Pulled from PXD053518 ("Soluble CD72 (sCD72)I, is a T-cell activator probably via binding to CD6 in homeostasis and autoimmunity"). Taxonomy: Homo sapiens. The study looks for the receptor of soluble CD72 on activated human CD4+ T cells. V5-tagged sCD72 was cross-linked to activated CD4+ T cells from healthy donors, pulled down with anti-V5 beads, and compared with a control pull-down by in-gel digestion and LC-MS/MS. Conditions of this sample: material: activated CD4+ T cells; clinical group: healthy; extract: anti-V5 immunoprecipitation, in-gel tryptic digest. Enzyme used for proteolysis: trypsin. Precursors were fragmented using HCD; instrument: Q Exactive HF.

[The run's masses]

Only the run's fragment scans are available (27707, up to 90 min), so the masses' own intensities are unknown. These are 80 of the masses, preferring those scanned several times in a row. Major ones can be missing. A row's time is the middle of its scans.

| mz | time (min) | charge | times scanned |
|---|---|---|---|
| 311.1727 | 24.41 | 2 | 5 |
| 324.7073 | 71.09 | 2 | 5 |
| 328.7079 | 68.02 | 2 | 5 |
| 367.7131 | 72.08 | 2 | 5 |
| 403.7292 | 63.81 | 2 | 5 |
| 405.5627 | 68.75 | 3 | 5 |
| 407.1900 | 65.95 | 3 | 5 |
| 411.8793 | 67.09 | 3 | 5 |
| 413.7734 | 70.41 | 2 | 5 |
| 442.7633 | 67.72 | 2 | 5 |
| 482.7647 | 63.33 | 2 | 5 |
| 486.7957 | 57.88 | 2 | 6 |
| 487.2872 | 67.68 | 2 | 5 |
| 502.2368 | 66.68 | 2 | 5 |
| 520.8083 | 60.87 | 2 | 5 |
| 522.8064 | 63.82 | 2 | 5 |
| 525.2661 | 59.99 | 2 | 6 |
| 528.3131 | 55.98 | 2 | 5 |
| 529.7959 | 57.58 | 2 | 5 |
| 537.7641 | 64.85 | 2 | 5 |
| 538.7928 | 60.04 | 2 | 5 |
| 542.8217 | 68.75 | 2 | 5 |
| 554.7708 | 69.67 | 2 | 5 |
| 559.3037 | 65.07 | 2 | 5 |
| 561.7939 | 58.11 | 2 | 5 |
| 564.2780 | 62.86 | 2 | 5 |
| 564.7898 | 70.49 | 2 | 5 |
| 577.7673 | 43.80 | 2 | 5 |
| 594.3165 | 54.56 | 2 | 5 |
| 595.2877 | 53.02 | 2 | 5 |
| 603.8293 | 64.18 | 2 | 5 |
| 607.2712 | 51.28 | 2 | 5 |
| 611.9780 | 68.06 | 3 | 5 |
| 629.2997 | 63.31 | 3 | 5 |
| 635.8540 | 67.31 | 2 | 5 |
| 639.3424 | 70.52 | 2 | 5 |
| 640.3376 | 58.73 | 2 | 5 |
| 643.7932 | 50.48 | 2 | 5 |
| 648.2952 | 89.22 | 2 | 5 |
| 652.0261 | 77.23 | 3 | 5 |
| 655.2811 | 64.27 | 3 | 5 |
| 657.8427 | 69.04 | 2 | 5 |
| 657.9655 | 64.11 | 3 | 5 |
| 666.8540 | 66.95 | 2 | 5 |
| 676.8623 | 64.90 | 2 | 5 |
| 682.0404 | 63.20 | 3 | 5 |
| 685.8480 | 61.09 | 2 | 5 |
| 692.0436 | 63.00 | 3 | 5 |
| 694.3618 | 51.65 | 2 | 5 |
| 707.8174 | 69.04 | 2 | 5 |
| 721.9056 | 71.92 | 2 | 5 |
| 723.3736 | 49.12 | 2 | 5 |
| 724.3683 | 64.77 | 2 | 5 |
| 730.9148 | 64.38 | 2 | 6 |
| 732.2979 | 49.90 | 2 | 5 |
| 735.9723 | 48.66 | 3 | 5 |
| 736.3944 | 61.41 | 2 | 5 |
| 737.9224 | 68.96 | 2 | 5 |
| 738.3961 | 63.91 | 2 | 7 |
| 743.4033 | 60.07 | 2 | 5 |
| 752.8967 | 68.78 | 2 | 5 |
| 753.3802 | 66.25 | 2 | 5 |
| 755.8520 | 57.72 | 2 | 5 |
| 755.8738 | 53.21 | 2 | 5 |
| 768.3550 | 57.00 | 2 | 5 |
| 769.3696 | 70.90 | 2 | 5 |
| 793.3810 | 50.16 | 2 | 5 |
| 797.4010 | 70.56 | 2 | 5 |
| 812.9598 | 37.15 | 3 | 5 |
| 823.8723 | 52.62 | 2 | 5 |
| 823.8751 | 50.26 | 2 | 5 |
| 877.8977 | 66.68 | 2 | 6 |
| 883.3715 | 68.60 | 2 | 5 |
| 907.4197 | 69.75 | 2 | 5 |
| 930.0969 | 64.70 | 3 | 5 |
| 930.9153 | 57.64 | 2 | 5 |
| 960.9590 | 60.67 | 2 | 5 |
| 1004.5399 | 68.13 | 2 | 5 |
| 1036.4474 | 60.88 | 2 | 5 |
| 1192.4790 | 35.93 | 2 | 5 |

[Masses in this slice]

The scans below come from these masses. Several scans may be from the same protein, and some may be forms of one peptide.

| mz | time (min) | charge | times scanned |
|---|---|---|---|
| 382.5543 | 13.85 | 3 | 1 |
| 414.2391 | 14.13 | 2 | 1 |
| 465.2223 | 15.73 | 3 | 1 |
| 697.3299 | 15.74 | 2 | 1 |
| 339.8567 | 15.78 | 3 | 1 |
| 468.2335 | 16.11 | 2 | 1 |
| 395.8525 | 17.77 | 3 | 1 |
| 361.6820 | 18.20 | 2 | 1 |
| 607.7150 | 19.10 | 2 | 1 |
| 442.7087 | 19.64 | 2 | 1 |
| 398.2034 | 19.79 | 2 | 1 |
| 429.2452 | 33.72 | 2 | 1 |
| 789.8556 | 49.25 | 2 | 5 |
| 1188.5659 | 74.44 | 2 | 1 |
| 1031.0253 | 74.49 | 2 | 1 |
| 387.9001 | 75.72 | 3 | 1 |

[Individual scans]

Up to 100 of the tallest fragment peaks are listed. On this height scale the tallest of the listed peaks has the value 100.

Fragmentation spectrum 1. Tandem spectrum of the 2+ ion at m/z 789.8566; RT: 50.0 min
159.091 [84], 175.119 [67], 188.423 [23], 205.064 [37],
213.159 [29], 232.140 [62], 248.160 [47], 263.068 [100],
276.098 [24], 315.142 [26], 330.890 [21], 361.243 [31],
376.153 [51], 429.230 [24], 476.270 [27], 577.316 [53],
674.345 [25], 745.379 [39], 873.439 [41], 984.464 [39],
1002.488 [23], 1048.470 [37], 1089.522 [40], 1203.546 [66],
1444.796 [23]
Ions assigned: y1+ at 175.119, b2+ at 263.068, b3+ at 376.153, y5+ at 674.345, y6+ at 745.379, y7+ at 873.439, y8-H2O+ at 984.464, y8+ at 1002.488, y9+ at 1089.522, y10+ at 1203.546
Candidates, best first: {"M(ox)DLNSEQAEQLER": "99%"}
Protein: Protein FAM98B (FAM98B, Q52LJ0)

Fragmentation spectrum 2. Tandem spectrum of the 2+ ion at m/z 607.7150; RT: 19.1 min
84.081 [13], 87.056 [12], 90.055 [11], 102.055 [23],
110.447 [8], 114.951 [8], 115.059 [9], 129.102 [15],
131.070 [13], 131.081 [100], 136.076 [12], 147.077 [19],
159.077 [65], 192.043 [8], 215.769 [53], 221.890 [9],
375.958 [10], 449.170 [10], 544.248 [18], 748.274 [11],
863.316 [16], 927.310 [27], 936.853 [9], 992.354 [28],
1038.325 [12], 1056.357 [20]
Ions assigned: none made
Candidates, best first: no reliable match

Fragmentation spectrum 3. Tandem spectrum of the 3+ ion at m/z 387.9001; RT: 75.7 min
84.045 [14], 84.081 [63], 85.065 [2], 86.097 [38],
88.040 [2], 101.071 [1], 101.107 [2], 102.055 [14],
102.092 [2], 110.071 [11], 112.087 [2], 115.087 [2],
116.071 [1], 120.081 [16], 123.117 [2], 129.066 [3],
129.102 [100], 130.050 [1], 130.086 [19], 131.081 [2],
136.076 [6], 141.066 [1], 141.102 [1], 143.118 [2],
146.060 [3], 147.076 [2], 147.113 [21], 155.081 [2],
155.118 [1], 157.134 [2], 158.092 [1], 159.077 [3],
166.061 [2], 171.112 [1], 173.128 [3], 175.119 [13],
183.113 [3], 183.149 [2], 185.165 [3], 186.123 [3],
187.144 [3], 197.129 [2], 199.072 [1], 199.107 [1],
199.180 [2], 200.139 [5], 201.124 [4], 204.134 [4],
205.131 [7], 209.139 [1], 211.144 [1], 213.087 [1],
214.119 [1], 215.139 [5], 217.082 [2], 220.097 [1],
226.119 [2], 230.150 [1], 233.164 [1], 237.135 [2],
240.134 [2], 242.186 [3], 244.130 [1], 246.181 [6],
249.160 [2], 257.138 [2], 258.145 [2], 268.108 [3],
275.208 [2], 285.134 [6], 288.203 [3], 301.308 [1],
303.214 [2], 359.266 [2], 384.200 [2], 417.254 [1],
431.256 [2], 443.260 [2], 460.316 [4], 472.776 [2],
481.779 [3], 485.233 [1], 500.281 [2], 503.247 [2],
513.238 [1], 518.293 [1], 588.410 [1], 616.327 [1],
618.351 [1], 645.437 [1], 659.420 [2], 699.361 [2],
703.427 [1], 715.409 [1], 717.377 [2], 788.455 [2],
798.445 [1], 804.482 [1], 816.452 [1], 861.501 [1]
Ions assigned: imm. K-NH3 at 84.081, imm. L/I at 86.097, imm. D at 88.040, imm. K at 101.107, y1-H2O+ at 129.102, y1-NH3+ at 130.086, y1+ at 147.113, b2-NH3+ at 183.113, b2+ at 200.139, y2+ at 246.181, y3+ at 359.266, y8++ at 431.256, y4+ at 460.316, y9-H2O++ at 472.776, y9++ at 481.779, y5+ at 588.410, y7+ at 804.482, y8+ at 861.501
Candidates, best first: {"AKTGTDKTLVK": "99%"}
Protein: Coactosin-like protein (COTL1, Q14019)

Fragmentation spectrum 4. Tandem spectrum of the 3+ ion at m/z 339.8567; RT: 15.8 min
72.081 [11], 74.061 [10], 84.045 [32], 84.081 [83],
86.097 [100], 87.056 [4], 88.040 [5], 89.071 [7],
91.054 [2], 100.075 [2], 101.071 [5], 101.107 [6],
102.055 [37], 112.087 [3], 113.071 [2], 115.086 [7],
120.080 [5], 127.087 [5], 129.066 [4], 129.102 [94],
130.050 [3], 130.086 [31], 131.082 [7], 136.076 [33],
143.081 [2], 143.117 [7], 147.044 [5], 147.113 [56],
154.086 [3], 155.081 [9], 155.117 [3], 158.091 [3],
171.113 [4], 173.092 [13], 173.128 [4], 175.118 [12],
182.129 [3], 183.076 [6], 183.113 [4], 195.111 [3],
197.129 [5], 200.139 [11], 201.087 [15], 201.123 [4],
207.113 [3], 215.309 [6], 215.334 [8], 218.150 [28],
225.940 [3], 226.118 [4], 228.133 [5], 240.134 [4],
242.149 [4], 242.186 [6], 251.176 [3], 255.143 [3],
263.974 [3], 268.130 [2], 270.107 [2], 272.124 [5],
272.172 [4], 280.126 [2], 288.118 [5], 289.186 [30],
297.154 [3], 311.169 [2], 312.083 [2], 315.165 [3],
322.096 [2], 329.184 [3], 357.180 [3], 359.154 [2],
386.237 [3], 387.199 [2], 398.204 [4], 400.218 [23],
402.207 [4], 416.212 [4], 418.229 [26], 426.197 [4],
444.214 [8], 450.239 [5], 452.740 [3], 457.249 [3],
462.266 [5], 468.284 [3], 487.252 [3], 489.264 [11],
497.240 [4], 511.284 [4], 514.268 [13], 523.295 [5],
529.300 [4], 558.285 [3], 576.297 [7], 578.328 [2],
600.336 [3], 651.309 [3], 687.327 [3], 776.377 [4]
Ions assigned: y1++ at 74.061, imm. E-H2O at 84.045, imm. K-NH3 at 84.081, imm. L/I at 86.097, imm. K at 101.107, imm. E at 102.055, y1-H2O+ at 129.102, y1-NH3+ at 130.086, y1+ at 147.113, y2-H2O+ at 200.139, y2-NH3+ at 201.123, y2+ at 218.150, b2+ at 242.186, int. AES-H2O at 270.107, int. AEA at 272.124, int. AES at 288.118, y3+ at 289.186, int. KAE-H2O at 311.169, int. KAE at 329.184, int. AESA at 359.154, y4-H2O+ at 400.218, int. KAES at 416.212, y4+ at 418.229, y9++ at 452.740, y5+ at 489.264, b5-H2O+ at 511.284, b5+ at 529.300, y6-H2O+ at 558.285, y6+ at 576.297, b6+ at 600.336, y7-H2O+ at 687.327, y8+ at 776.377
Candidates, best first: {"IKAESAEAAK": "99%"}
Protein: Guanylate-binding protein 2 (GBP2, P32456)

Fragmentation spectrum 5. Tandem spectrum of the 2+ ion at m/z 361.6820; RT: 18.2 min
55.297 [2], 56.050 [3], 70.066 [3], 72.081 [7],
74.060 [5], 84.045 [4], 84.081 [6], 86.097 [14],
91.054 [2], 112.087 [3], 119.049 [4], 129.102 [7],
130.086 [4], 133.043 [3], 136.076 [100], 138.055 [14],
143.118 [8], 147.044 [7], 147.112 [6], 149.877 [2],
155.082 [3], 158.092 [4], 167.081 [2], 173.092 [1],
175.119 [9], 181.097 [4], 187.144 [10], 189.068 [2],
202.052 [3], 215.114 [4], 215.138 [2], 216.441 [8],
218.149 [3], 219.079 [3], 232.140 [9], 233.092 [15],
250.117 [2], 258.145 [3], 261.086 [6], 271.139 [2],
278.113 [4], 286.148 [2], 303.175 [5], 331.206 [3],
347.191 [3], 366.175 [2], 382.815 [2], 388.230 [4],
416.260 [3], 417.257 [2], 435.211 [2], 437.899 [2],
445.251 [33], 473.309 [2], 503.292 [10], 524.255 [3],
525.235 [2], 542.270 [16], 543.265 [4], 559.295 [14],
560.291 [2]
Ions assigned: imm. V at 72.081, imm. R-NH3 at 112.087, imm. Y at 136.076, y1-NH3+ at 158.092, y1+ at 175.119, y2-NH3+ at 215.114, y2+ at 232.140, a2+ at 250.117, b2-NH3+ at 261.086, int. GGVG at 271.139, b2+ at 278.113, y3+ at 331.206, y4+ at 388.230, y5+ at 445.251, y6-NH3+ at 542.270, y6+ at 559.295
Candidates, best first: {"YNGGVGR": "99%"}
Protein: Large ribosomal subunit protein uL22 (RPL17, P18621)

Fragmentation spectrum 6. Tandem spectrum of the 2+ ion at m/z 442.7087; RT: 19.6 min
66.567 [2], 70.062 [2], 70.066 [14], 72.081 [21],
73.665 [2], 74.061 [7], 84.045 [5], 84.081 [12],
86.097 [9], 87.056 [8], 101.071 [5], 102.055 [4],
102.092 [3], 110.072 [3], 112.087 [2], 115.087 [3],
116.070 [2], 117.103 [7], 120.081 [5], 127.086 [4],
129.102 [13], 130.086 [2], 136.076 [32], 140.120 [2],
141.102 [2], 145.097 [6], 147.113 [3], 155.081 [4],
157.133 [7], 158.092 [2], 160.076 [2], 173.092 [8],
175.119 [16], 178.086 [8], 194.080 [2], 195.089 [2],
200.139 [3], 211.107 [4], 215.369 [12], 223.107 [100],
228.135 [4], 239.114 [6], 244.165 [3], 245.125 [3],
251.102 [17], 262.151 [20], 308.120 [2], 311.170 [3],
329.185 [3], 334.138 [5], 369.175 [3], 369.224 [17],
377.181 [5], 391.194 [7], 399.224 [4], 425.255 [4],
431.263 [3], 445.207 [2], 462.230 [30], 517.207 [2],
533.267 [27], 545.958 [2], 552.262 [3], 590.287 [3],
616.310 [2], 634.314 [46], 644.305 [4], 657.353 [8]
Ions assigned: imm. T at 74.061, imm. E-H2O at 84.045, imm. E at 102.055, imm. R-NH3 at 112.087, imm. Y at 136.076, int. TA-CO at 145.097, int. TA-H2O at 155.081, y1-NH3+ at 158.092, int. TA at 173.092, y1+ at 175.119, a2+ at 223.107, y2-NH3+ at 245.125, b2+ at 251.102, y2+ at 262.151, b3-H2O+ at 334.138, y3+ at 391.194, y4-NH3+ at 445.207, y4+ at 462.230, y5+ at 533.267, y6-H2O+ at 616.310, y6+ at 634.314
Candidates, best first: {"SYTAAESR": "99%"}
Protein: Rho GTPase-activating protein 4 (ARHGAP4, P98171)

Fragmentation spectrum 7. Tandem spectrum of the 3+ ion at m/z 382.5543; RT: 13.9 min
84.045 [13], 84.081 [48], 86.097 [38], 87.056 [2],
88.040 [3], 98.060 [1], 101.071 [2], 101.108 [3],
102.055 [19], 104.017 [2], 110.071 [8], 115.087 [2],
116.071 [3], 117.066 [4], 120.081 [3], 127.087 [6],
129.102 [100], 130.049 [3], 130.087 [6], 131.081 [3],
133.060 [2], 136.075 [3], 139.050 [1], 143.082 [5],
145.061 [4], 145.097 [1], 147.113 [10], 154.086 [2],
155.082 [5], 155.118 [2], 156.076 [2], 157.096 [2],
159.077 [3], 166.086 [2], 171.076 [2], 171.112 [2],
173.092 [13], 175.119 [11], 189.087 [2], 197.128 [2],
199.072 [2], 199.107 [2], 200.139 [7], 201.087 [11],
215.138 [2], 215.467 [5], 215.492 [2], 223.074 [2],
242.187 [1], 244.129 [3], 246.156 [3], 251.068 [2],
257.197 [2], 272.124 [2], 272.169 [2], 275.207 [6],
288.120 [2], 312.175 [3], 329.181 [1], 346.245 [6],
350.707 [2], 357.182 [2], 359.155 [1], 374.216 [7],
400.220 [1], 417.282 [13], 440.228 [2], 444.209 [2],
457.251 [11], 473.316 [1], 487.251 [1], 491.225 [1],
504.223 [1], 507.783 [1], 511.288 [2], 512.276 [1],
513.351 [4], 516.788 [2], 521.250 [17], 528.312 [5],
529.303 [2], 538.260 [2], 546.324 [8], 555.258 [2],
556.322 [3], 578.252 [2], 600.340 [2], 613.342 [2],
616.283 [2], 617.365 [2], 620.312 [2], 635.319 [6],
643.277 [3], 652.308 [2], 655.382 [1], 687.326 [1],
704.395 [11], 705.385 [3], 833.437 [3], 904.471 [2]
Against scan 4, this peptide measures about 128.09 Da heavier. Recurring here: that scan's b2+, b5+, b6+ and y1+. Shifted by that mass: scan 4's y2+ to 346.245 (y3+ here), y3+ to 417.282 (y4+ here), y4+ to 546.324 (y5+ here), y5+ to 617.365 (y6+ here), y6+ to 704.395 (y7+ here).
Ions assigned: imm. E-H2O at 84.045, imm. K-NH3 at 84.081, imm. L/I at 86.097, imm. K at 101.108, imm. E at 102.055, y1-H2O+ at 129.102, y1-NH3+ at 130.087, y1+ at 147.113, b2+ at 242.187, y2-H2O+ at 257.197, int. AEA at 272.124, y2+ at 275.207, int. AES at 288.120, int. KAE at 329.181, y3+ at 346.245, int. AESA at 359.155, int. EAAK at 400.220, y4+ at 417.282, y10-H2O++ at 507.783, b5-H2O+ at 511.288, b5-NH3+ at 512.276, y10++ at 516.788, y5-H2O+ at 528.312, b5+ at 529.303, y5+ at 546.324, b6+ at 600.340, y6+ at 617.365, y7+ at 704.395, y8+ at 833.437, y9+ at 904.471
Candidates, best first: {"IKAESAEAAKK": "99%"}
Protein: Guanylate-binding protein 2 (GBP2, P32456)

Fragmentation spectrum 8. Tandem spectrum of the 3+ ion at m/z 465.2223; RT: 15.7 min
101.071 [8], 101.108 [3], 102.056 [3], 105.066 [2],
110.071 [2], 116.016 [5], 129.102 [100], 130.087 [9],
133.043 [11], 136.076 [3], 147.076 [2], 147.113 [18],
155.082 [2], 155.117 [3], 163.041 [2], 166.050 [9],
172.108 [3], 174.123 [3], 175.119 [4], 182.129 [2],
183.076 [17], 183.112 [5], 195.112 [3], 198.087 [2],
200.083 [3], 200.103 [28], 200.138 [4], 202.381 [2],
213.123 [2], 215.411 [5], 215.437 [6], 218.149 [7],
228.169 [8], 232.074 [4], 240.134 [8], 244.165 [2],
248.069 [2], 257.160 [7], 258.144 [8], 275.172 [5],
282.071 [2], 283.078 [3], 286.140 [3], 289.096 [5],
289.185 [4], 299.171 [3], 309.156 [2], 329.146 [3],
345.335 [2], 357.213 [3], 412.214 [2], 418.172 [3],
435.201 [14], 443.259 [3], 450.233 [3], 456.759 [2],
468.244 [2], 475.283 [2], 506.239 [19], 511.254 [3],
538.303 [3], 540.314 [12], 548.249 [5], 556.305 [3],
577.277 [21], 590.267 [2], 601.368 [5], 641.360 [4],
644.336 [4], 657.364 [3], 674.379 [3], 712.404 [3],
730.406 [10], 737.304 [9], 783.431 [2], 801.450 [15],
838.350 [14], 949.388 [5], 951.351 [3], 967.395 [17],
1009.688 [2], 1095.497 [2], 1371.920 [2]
Ions assigned: imm. Q at 101.071, imm. K at 101.108, imm. E at 102.056, y1-H2O+ at 129.102, y1-NH3+ at 130.087, imm. C(cam) at 133.043, y1+ at 147.113, a2+ at 172.108, b2-NH3+ at 183.076, b2+ at 200.103, y2-H2O+ at 257.160, y2-NH3+ at 258.144, y2+ at 275.172, b3+ at 299.171, int. VKE at 357.213, y3-NH3+ at 418.172, y3+ at 435.201, y4+ at 506.239, b5-H2O+ at 538.303, y9++ at 548.249, b5+ at 556.305, y5+ at 577.277, b6+ at 657.364, y6+ at 737.304, y7+ at 838.350, y8-H2O+ at 949.388, y8+ at 967.395, y9+ at 1095.497
Candidates, best first: {"AQVKETC(cam)AAC(cam)QK": "99%"}
Protein: LIM domain-containing protein 2 (LIMD2, Q9BT23)

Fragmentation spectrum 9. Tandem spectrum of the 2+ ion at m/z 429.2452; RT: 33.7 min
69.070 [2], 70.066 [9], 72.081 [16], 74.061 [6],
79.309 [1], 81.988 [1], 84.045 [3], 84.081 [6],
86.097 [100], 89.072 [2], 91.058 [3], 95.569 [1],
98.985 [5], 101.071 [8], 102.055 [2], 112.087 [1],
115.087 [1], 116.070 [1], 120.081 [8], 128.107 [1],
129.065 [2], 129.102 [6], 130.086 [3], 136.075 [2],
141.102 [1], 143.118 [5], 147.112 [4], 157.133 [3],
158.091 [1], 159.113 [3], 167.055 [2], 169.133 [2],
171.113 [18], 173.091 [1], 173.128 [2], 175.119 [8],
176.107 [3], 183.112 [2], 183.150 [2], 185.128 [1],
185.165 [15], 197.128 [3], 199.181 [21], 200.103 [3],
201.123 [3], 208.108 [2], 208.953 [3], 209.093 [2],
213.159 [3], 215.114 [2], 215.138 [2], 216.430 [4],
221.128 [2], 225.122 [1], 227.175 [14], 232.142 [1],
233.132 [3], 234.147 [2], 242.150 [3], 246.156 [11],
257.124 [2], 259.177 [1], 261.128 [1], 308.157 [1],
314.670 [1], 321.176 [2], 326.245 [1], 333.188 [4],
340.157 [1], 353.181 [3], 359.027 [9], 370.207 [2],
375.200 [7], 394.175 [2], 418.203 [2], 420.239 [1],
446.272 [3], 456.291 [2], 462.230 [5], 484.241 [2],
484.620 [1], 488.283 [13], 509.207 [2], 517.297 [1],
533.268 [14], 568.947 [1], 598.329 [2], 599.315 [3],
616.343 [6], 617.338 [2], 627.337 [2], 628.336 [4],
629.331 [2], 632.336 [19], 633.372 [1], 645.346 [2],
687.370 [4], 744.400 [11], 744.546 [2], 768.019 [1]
Ions assigned: imm. E-H2O at 84.045, imm. L/I at 86.097, imm. Q at 101.071, imm. E at 102.055, imm. R-NH3 at 112.087, a2+ at 143.118, y1-NH3+ at 158.091, b2+ at 171.113, y1+ at 175.119, b3+ at 242.150, y2+ at 246.156, int. GAQ at 257.124, b4-NH3+ at 353.181, b4+ at 370.207, y3+ at 375.200, precursor-H2O++ at 420.239, y4+ at 488.283, y5-H2O+ at 598.329, y5-NH3+ at 599.315, y5+ at 616.343, y7+ at 744.400
Candidates, best first: {"LGAQLEAR": "99%"}
Protein: Guanylate-binding protein 2 (GBP2, P32456)

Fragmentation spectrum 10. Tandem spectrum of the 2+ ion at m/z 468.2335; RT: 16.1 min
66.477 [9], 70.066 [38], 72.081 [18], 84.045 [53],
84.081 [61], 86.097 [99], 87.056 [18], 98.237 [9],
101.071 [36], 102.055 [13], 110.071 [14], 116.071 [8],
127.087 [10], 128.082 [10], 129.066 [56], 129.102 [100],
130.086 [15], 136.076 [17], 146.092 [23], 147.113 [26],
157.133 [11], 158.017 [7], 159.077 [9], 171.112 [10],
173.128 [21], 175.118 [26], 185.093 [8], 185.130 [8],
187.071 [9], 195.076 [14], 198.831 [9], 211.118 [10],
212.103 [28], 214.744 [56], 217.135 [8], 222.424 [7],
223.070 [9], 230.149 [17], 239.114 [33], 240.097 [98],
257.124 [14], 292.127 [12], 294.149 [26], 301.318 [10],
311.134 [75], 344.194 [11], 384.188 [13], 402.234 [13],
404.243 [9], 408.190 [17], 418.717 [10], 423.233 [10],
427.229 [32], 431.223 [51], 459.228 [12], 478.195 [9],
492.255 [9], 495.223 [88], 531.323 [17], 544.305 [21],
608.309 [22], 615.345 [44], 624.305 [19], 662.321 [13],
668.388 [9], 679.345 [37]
Ions assigned: imm. Q-NH3 at 84.045, imm. K-NH3 at 84.081, imm. L/I at 86.097, imm. N at 87.056, a1+ at 101.071, y1-H2O+ at 129.102, y1-NH3+ at 130.086, y1+ at 147.113, y2-CH4SO+ at 230.149, b2-H2O+ at 239.114, b2-NH3+ at 240.097, b2+ at 257.124, y2+ at 294.149, b3-NH3+ at 311.134, y3-CH4SO+ at 344.194, y3+ at 408.190, b4-H2O+ at 423.233, y4-CH4SO+ at 431.223, precursor-H2O++ at 459.228, y4-NH3+ at 478.195, y4+ at 495.223, y5-CH4SO+ at 544.305, y5+ at 608.309, y6-CH4SO+ at 615.345, b6-H2O+ at 624.305, y6-NH3+ at 662.321, y6+ at 679.345
Candidates, best first: {"QQALSNM(ox)K": "99%"}
Protein: Rho GTPase-activating protein 15 (ARHGAP15, Q53QZ3)

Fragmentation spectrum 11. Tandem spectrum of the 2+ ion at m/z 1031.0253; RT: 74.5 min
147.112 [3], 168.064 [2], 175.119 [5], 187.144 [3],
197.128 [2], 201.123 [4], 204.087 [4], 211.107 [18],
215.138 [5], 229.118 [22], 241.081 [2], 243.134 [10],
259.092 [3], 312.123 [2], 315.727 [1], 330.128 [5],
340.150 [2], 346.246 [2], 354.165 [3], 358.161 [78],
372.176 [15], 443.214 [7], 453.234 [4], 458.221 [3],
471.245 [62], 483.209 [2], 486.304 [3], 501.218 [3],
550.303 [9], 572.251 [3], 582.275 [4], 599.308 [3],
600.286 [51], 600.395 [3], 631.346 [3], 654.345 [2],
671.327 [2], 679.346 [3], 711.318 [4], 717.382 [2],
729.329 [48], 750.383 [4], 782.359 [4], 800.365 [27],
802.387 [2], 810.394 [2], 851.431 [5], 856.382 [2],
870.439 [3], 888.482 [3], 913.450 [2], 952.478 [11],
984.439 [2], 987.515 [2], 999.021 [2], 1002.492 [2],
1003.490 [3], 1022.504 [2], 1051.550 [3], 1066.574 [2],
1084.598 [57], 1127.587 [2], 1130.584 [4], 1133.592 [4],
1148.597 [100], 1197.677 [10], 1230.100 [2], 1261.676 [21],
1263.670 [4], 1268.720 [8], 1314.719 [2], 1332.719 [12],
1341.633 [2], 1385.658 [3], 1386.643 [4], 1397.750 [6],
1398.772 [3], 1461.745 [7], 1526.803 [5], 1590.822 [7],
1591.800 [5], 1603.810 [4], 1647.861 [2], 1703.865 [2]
Ions assigned: y1+ at 147.112, int. PV at 197.128, a2+ at 201.123, b2-H2O+ at 211.107, int. EL-CO at 215.138, b2+ at 229.118, int. EE-H2O at 241.081, int. EL at 243.134, int. EE at 259.092, int. EEA at 330.128, b3-H2O+ at 340.150, y3+ at 346.246, int. ELE-H2O at 354.165, b3+ at 358.161, int. ELE at 372.176, int. LEEA at 443.214, b4-H2O+ at 453.234, b4+ at 471.245, y5-CH4SO+ at 486.304, int. ELEE at 501.218, y5+ at 550.303, b5-H2O+ at 582.275, b5+ at 600.286, y12++ at 631.346, y6+ at 679.346, b6-H2O+ at 711.318, b6+ at 729.329, y7+ at 750.383, b7-H2O+ at 782.359, b7+ at 800.365, y8+ at 851.431, y9-CH4SO+ at 888.482, b8+ at 913.450, y9+ at 952.478, precursor-CH4SO++ at 999.021, precursor-NH3++ at 1022.504, y10+ at 1051.550, y11-CH4SO+ at 1084.598, y11-H2O+ at 1130.584, y11+ at 1148.597, y12-CH4SO+ at 1197.677, y12+ at 1261.676, y13-CH4SO+ at 1268.720, y13-H2O+ at 1314.719, y13+ at 1332.719, y14+ at 1461.745, y15-CH4SO+ at 1526.803, y15+ at 1590.822, y16+ at 1703.865
Candidates, best first: {"(ac)-SVELEEALPVTTAEGM(ox)AKK": "99%"}
Protein: Histone H1.10 (H1-10, Q92522)

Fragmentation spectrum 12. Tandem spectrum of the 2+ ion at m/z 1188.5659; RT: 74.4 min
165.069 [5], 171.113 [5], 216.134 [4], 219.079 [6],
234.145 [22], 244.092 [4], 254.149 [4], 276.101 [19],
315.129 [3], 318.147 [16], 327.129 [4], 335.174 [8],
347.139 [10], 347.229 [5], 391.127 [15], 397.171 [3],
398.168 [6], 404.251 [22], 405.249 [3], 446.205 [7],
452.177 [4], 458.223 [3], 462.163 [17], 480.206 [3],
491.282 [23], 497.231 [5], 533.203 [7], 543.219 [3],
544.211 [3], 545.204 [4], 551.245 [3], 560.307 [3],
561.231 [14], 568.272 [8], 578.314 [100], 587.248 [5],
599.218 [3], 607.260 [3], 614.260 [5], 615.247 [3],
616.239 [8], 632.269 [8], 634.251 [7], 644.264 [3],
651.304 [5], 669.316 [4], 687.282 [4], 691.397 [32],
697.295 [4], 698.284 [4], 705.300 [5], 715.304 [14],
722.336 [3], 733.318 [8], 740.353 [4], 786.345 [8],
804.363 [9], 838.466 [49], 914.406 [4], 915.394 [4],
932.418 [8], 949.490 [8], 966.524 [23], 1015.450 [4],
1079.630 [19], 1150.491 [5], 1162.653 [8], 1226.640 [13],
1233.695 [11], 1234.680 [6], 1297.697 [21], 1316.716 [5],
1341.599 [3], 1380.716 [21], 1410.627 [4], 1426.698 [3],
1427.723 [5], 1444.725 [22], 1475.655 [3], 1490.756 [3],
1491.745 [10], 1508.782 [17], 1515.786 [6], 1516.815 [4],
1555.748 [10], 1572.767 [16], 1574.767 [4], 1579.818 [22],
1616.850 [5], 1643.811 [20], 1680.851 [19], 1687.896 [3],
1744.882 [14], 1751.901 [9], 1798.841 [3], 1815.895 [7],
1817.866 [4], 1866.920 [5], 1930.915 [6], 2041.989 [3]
Ions assigned: b2+ at 171.113, y2-H2O+ at 216.134, int. AM(ox) at 219.079, y2+ at 234.145, int. QD at 244.092, b3-CH4SO+ at 254.149, int. M(ox)Q at 276.101, int. QDA at 315.129, b3+ at 318.147, int. AM(ox)Q at 347.139, y3+ at 347.229, int. M(ox)QD at 391.127, y4+ at 404.251, b4+ at 446.205, int. AM(ox)QD at 462.163, y5+ at 491.282, b5-CH4SO+ at 497.231, b5-H2O+ at 543.219, b5-NH3+ at 544.211, y6-H2O+ at 560.307, b5+ at 561.231, b6-CH4SO+ at 568.272, y6+ at 578.314, b6-H2O+ at 614.260, b6-NH3+ at 615.247, b6+ at 632.269, b7-CH4SO+ at 669.316, y7+ at 691.397, b7-H2O+ at 715.304, b7+ at 733.318, b8-CH4SO+ at 740.353, b8-H2O+ at 786.345, b8+ at 804.363, y8+ at 838.466, b9-H2O+ at 914.406, b9-NH3+ at 915.394, b9+ at 932.418, y9-NH3+ at 949.490, y9+ at 966.524, b13+ at 1410.627, y13-H2O+ at 1426.698, y13+ at 1444.725, y14-NH3+ at 1555.748, y14+ at 1572.767, y15+ at 1643.811, y16+ at 1744.882, b16+ at 1798.841, y17+ at 1815.895, y18+ at 1930.915
Candidates, best first: {"VAM(ox)QDATAQMAM(diox)LQFISSGLSK": "80%", "VAM(ox)QDATAQM(diox)AMLQFISSGLSK": "10%"}
Protein: Aconitate hydratase, mitochondrial (ACO2, Q99798)

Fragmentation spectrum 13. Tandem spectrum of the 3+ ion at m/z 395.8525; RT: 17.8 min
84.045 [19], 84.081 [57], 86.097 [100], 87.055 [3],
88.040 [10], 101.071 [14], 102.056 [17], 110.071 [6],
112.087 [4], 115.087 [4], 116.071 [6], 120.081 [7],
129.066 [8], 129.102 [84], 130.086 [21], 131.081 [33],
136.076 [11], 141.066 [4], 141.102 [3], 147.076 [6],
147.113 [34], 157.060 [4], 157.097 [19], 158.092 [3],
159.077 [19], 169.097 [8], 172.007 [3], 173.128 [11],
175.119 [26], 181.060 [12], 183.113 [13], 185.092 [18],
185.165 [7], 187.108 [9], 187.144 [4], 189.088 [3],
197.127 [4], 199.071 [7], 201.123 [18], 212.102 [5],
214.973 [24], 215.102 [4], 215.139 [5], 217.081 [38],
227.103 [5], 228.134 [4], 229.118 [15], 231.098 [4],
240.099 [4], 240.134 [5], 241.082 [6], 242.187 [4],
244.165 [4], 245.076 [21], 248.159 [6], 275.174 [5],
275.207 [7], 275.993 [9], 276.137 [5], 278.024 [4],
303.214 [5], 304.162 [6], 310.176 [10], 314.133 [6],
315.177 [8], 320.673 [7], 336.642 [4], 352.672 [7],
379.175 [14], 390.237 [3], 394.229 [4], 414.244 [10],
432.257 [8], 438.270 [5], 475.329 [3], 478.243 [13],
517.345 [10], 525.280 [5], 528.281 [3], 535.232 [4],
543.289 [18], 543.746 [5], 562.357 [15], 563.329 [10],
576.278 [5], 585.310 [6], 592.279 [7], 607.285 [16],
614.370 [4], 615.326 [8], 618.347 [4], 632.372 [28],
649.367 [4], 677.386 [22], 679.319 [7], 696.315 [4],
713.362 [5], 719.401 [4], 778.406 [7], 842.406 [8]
Ions assigned: imm. E-H2O at 84.045, imm. K-NH3 at 84.081, imm. D at 88.040, imm. Q at 101.071, imm. E at 102.056, y1-H2O+ at 129.102, y1-NH3+ at 130.086, imm. Y at 136.076, y2-NH3++ at 147.076, y1+ at 147.113, a2+ at 187.108, b2+ at 215.102, y2+ at 310.176, y3+ at 438.270, y8-NH3++ at 535.232, y8++ at 543.746, y4+ at 585.310, y5-CH4SO+ at 649.367, y5+ at 713.362, y6-CH4SO+ at 778.406, y6+ at 842.406
Candidates, best first: {"VDEEQM(ox)KYK": "90%"}
Protein: X-ray repair cross-complementing protein 5 (XRCC5, P13010)

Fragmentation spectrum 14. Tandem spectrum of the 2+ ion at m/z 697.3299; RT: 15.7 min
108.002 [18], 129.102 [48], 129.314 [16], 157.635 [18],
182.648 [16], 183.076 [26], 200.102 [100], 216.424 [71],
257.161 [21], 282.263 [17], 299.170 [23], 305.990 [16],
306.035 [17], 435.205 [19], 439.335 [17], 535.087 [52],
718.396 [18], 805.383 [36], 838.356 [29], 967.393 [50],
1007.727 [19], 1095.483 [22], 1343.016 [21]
Same neutral mass as scan 8, at another charge and at about the same time. Recurring here: that scan's b2+, b3+, y3+, y7+, y8+ and y9+.
Ions assigned: y1-H2O+ at 129.102, b2-NH3+ at 183.076, b2+ at 200.102, y2-H2O+ at 257.161, b3+ at 299.170, y3+ at 435.205, y7+ at 838.356, y8+ at 967.393, y9+ at 1095.483
Candidates, best first: {"AQVKETC(cam)AAC(cam)QK": "90%"}
Protein: LIM domain-containing protein 2 (LIMD2, Q9BT23)

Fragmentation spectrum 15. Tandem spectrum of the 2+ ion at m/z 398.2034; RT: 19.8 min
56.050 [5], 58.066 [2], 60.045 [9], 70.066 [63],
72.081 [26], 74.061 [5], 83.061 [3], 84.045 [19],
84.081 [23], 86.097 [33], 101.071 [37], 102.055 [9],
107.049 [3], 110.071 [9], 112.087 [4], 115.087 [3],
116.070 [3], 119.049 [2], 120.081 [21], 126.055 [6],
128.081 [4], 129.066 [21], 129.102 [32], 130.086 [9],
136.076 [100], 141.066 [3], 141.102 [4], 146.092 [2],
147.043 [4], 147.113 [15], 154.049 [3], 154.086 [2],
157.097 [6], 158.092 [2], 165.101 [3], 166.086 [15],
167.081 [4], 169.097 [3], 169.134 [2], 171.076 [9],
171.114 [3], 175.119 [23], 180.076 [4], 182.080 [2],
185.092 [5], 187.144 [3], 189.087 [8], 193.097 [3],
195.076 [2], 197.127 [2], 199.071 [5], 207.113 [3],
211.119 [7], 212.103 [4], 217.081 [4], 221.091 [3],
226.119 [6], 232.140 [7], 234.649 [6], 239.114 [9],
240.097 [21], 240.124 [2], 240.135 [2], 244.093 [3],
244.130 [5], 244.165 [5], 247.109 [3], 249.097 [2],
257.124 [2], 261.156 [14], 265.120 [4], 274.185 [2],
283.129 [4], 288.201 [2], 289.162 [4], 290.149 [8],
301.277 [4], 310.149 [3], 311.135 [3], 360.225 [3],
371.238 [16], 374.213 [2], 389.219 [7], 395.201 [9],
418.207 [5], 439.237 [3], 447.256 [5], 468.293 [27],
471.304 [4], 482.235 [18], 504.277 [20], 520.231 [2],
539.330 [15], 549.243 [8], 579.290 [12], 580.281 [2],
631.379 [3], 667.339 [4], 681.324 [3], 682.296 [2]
Ions assigned: imm. S at 60.045, imm. V at 72.081, imm. K-NH3 at 84.081, a2+ at 101.071, b2+ at 129.066, y1-H2O+ at 129.102, y1-NH3+ at 130.086, imm. Y at 136.076, y1+ at 147.113, y2-NH3+ at 244.130, y2+ at 261.156, y3+ at 360.225, y4+ at 447.256, y5+ at 504.277, y6+ at 667.339
Candidates, best first: {"GAYGSVNK": "99%"}
Protein: Dual specificity mitogen-activated protein kinase kinase 4 (MAP2K4, P45985)

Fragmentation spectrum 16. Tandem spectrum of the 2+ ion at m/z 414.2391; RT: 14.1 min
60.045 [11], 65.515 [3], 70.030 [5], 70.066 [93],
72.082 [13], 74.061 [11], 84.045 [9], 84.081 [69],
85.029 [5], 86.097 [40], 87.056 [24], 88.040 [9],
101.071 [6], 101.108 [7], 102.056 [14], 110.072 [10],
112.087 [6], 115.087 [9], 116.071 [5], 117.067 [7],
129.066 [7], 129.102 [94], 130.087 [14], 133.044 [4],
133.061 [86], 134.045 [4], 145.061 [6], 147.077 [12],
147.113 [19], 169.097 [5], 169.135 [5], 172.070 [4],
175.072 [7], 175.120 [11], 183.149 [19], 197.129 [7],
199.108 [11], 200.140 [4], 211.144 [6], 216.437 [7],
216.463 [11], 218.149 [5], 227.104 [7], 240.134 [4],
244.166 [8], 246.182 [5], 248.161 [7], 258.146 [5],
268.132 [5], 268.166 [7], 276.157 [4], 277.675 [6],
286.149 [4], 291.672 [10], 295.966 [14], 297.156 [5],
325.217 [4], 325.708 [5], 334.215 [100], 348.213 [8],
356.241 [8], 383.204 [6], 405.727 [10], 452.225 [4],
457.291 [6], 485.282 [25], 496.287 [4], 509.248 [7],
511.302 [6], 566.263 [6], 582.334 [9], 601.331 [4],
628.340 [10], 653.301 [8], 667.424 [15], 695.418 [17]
Ions assigned: imm. P at 70.066, imm. E-H2O at 84.045, imm. K-NH3 at 84.081, imm. L/I at 86.097, imm. N at 87.056, imm. K at 101.108, imm. E at 102.056, imm. R-NH3 at 112.087, y1+ at 133.061, b2+ at 200.140, b5++ at 291.672, b6++ at 348.213, b3+ at 356.241, int. REP at 383.204, precursor-NH3++ at 405.727, a4+ at 457.291, b4+ at 485.282, int. REPI at 496.287, int. KREP at 511.302, b5+ at 582.334, y5+ at 628.340, a6+ at 667.424, b6+ at 695.418
Candidates, best first: {"AKREPIN": "90%"}
Protein: T-cell receptor-associated transmembrane adapter 1 (TRAT1, Q6PIZ9)

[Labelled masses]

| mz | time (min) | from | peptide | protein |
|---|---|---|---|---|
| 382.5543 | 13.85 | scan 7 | IKAESAEAAKK | GBP2 |
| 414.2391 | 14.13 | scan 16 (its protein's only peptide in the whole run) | AKREPIN | TRAT1 (rests on one peptide) |
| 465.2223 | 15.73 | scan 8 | AQVKETC(cam)AAC(cam)QK | LIMD2 |
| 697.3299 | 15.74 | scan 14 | AQVKETC(cam)AAC(cam)QK | LIMD2 |
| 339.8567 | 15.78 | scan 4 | IKAESAEAAK | GBP2 |
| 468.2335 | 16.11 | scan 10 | QQALSNM(ox)K | ARHGAP15 |
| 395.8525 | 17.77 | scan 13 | VDEEQM(ox)KYK | XRCC5 |
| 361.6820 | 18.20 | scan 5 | YNGGVGR | RPL17 |
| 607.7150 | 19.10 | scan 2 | unassigned | - |
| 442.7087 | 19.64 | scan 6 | SYTAAESR | ARHGAP4 |
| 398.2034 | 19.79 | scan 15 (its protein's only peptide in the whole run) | GAYGSVNK | MAP2K4 (rests on one peptide) |
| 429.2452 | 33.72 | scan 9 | LGAQLEAR | GBP2 |
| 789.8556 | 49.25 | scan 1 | M(ox)DLNSEQAEQLER | FAM98B |
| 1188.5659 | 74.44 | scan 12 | VAM(ox)QDATAQMAM(diox)LQFISSGLSK (site uncertain) | ACO2 |
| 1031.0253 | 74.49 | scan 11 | (ac)-SVELEEALPVTTAEGM(ox)AKK | H1-10 |
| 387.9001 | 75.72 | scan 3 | AKTGTDKTLVK | COTL1 |

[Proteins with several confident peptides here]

- Scans 4, 7 and 9: 3 peptides of Guanylate-binding protein 2 (GBP2, P32456). These scans cover residues 382-389 and 492-502 of its 591 residues.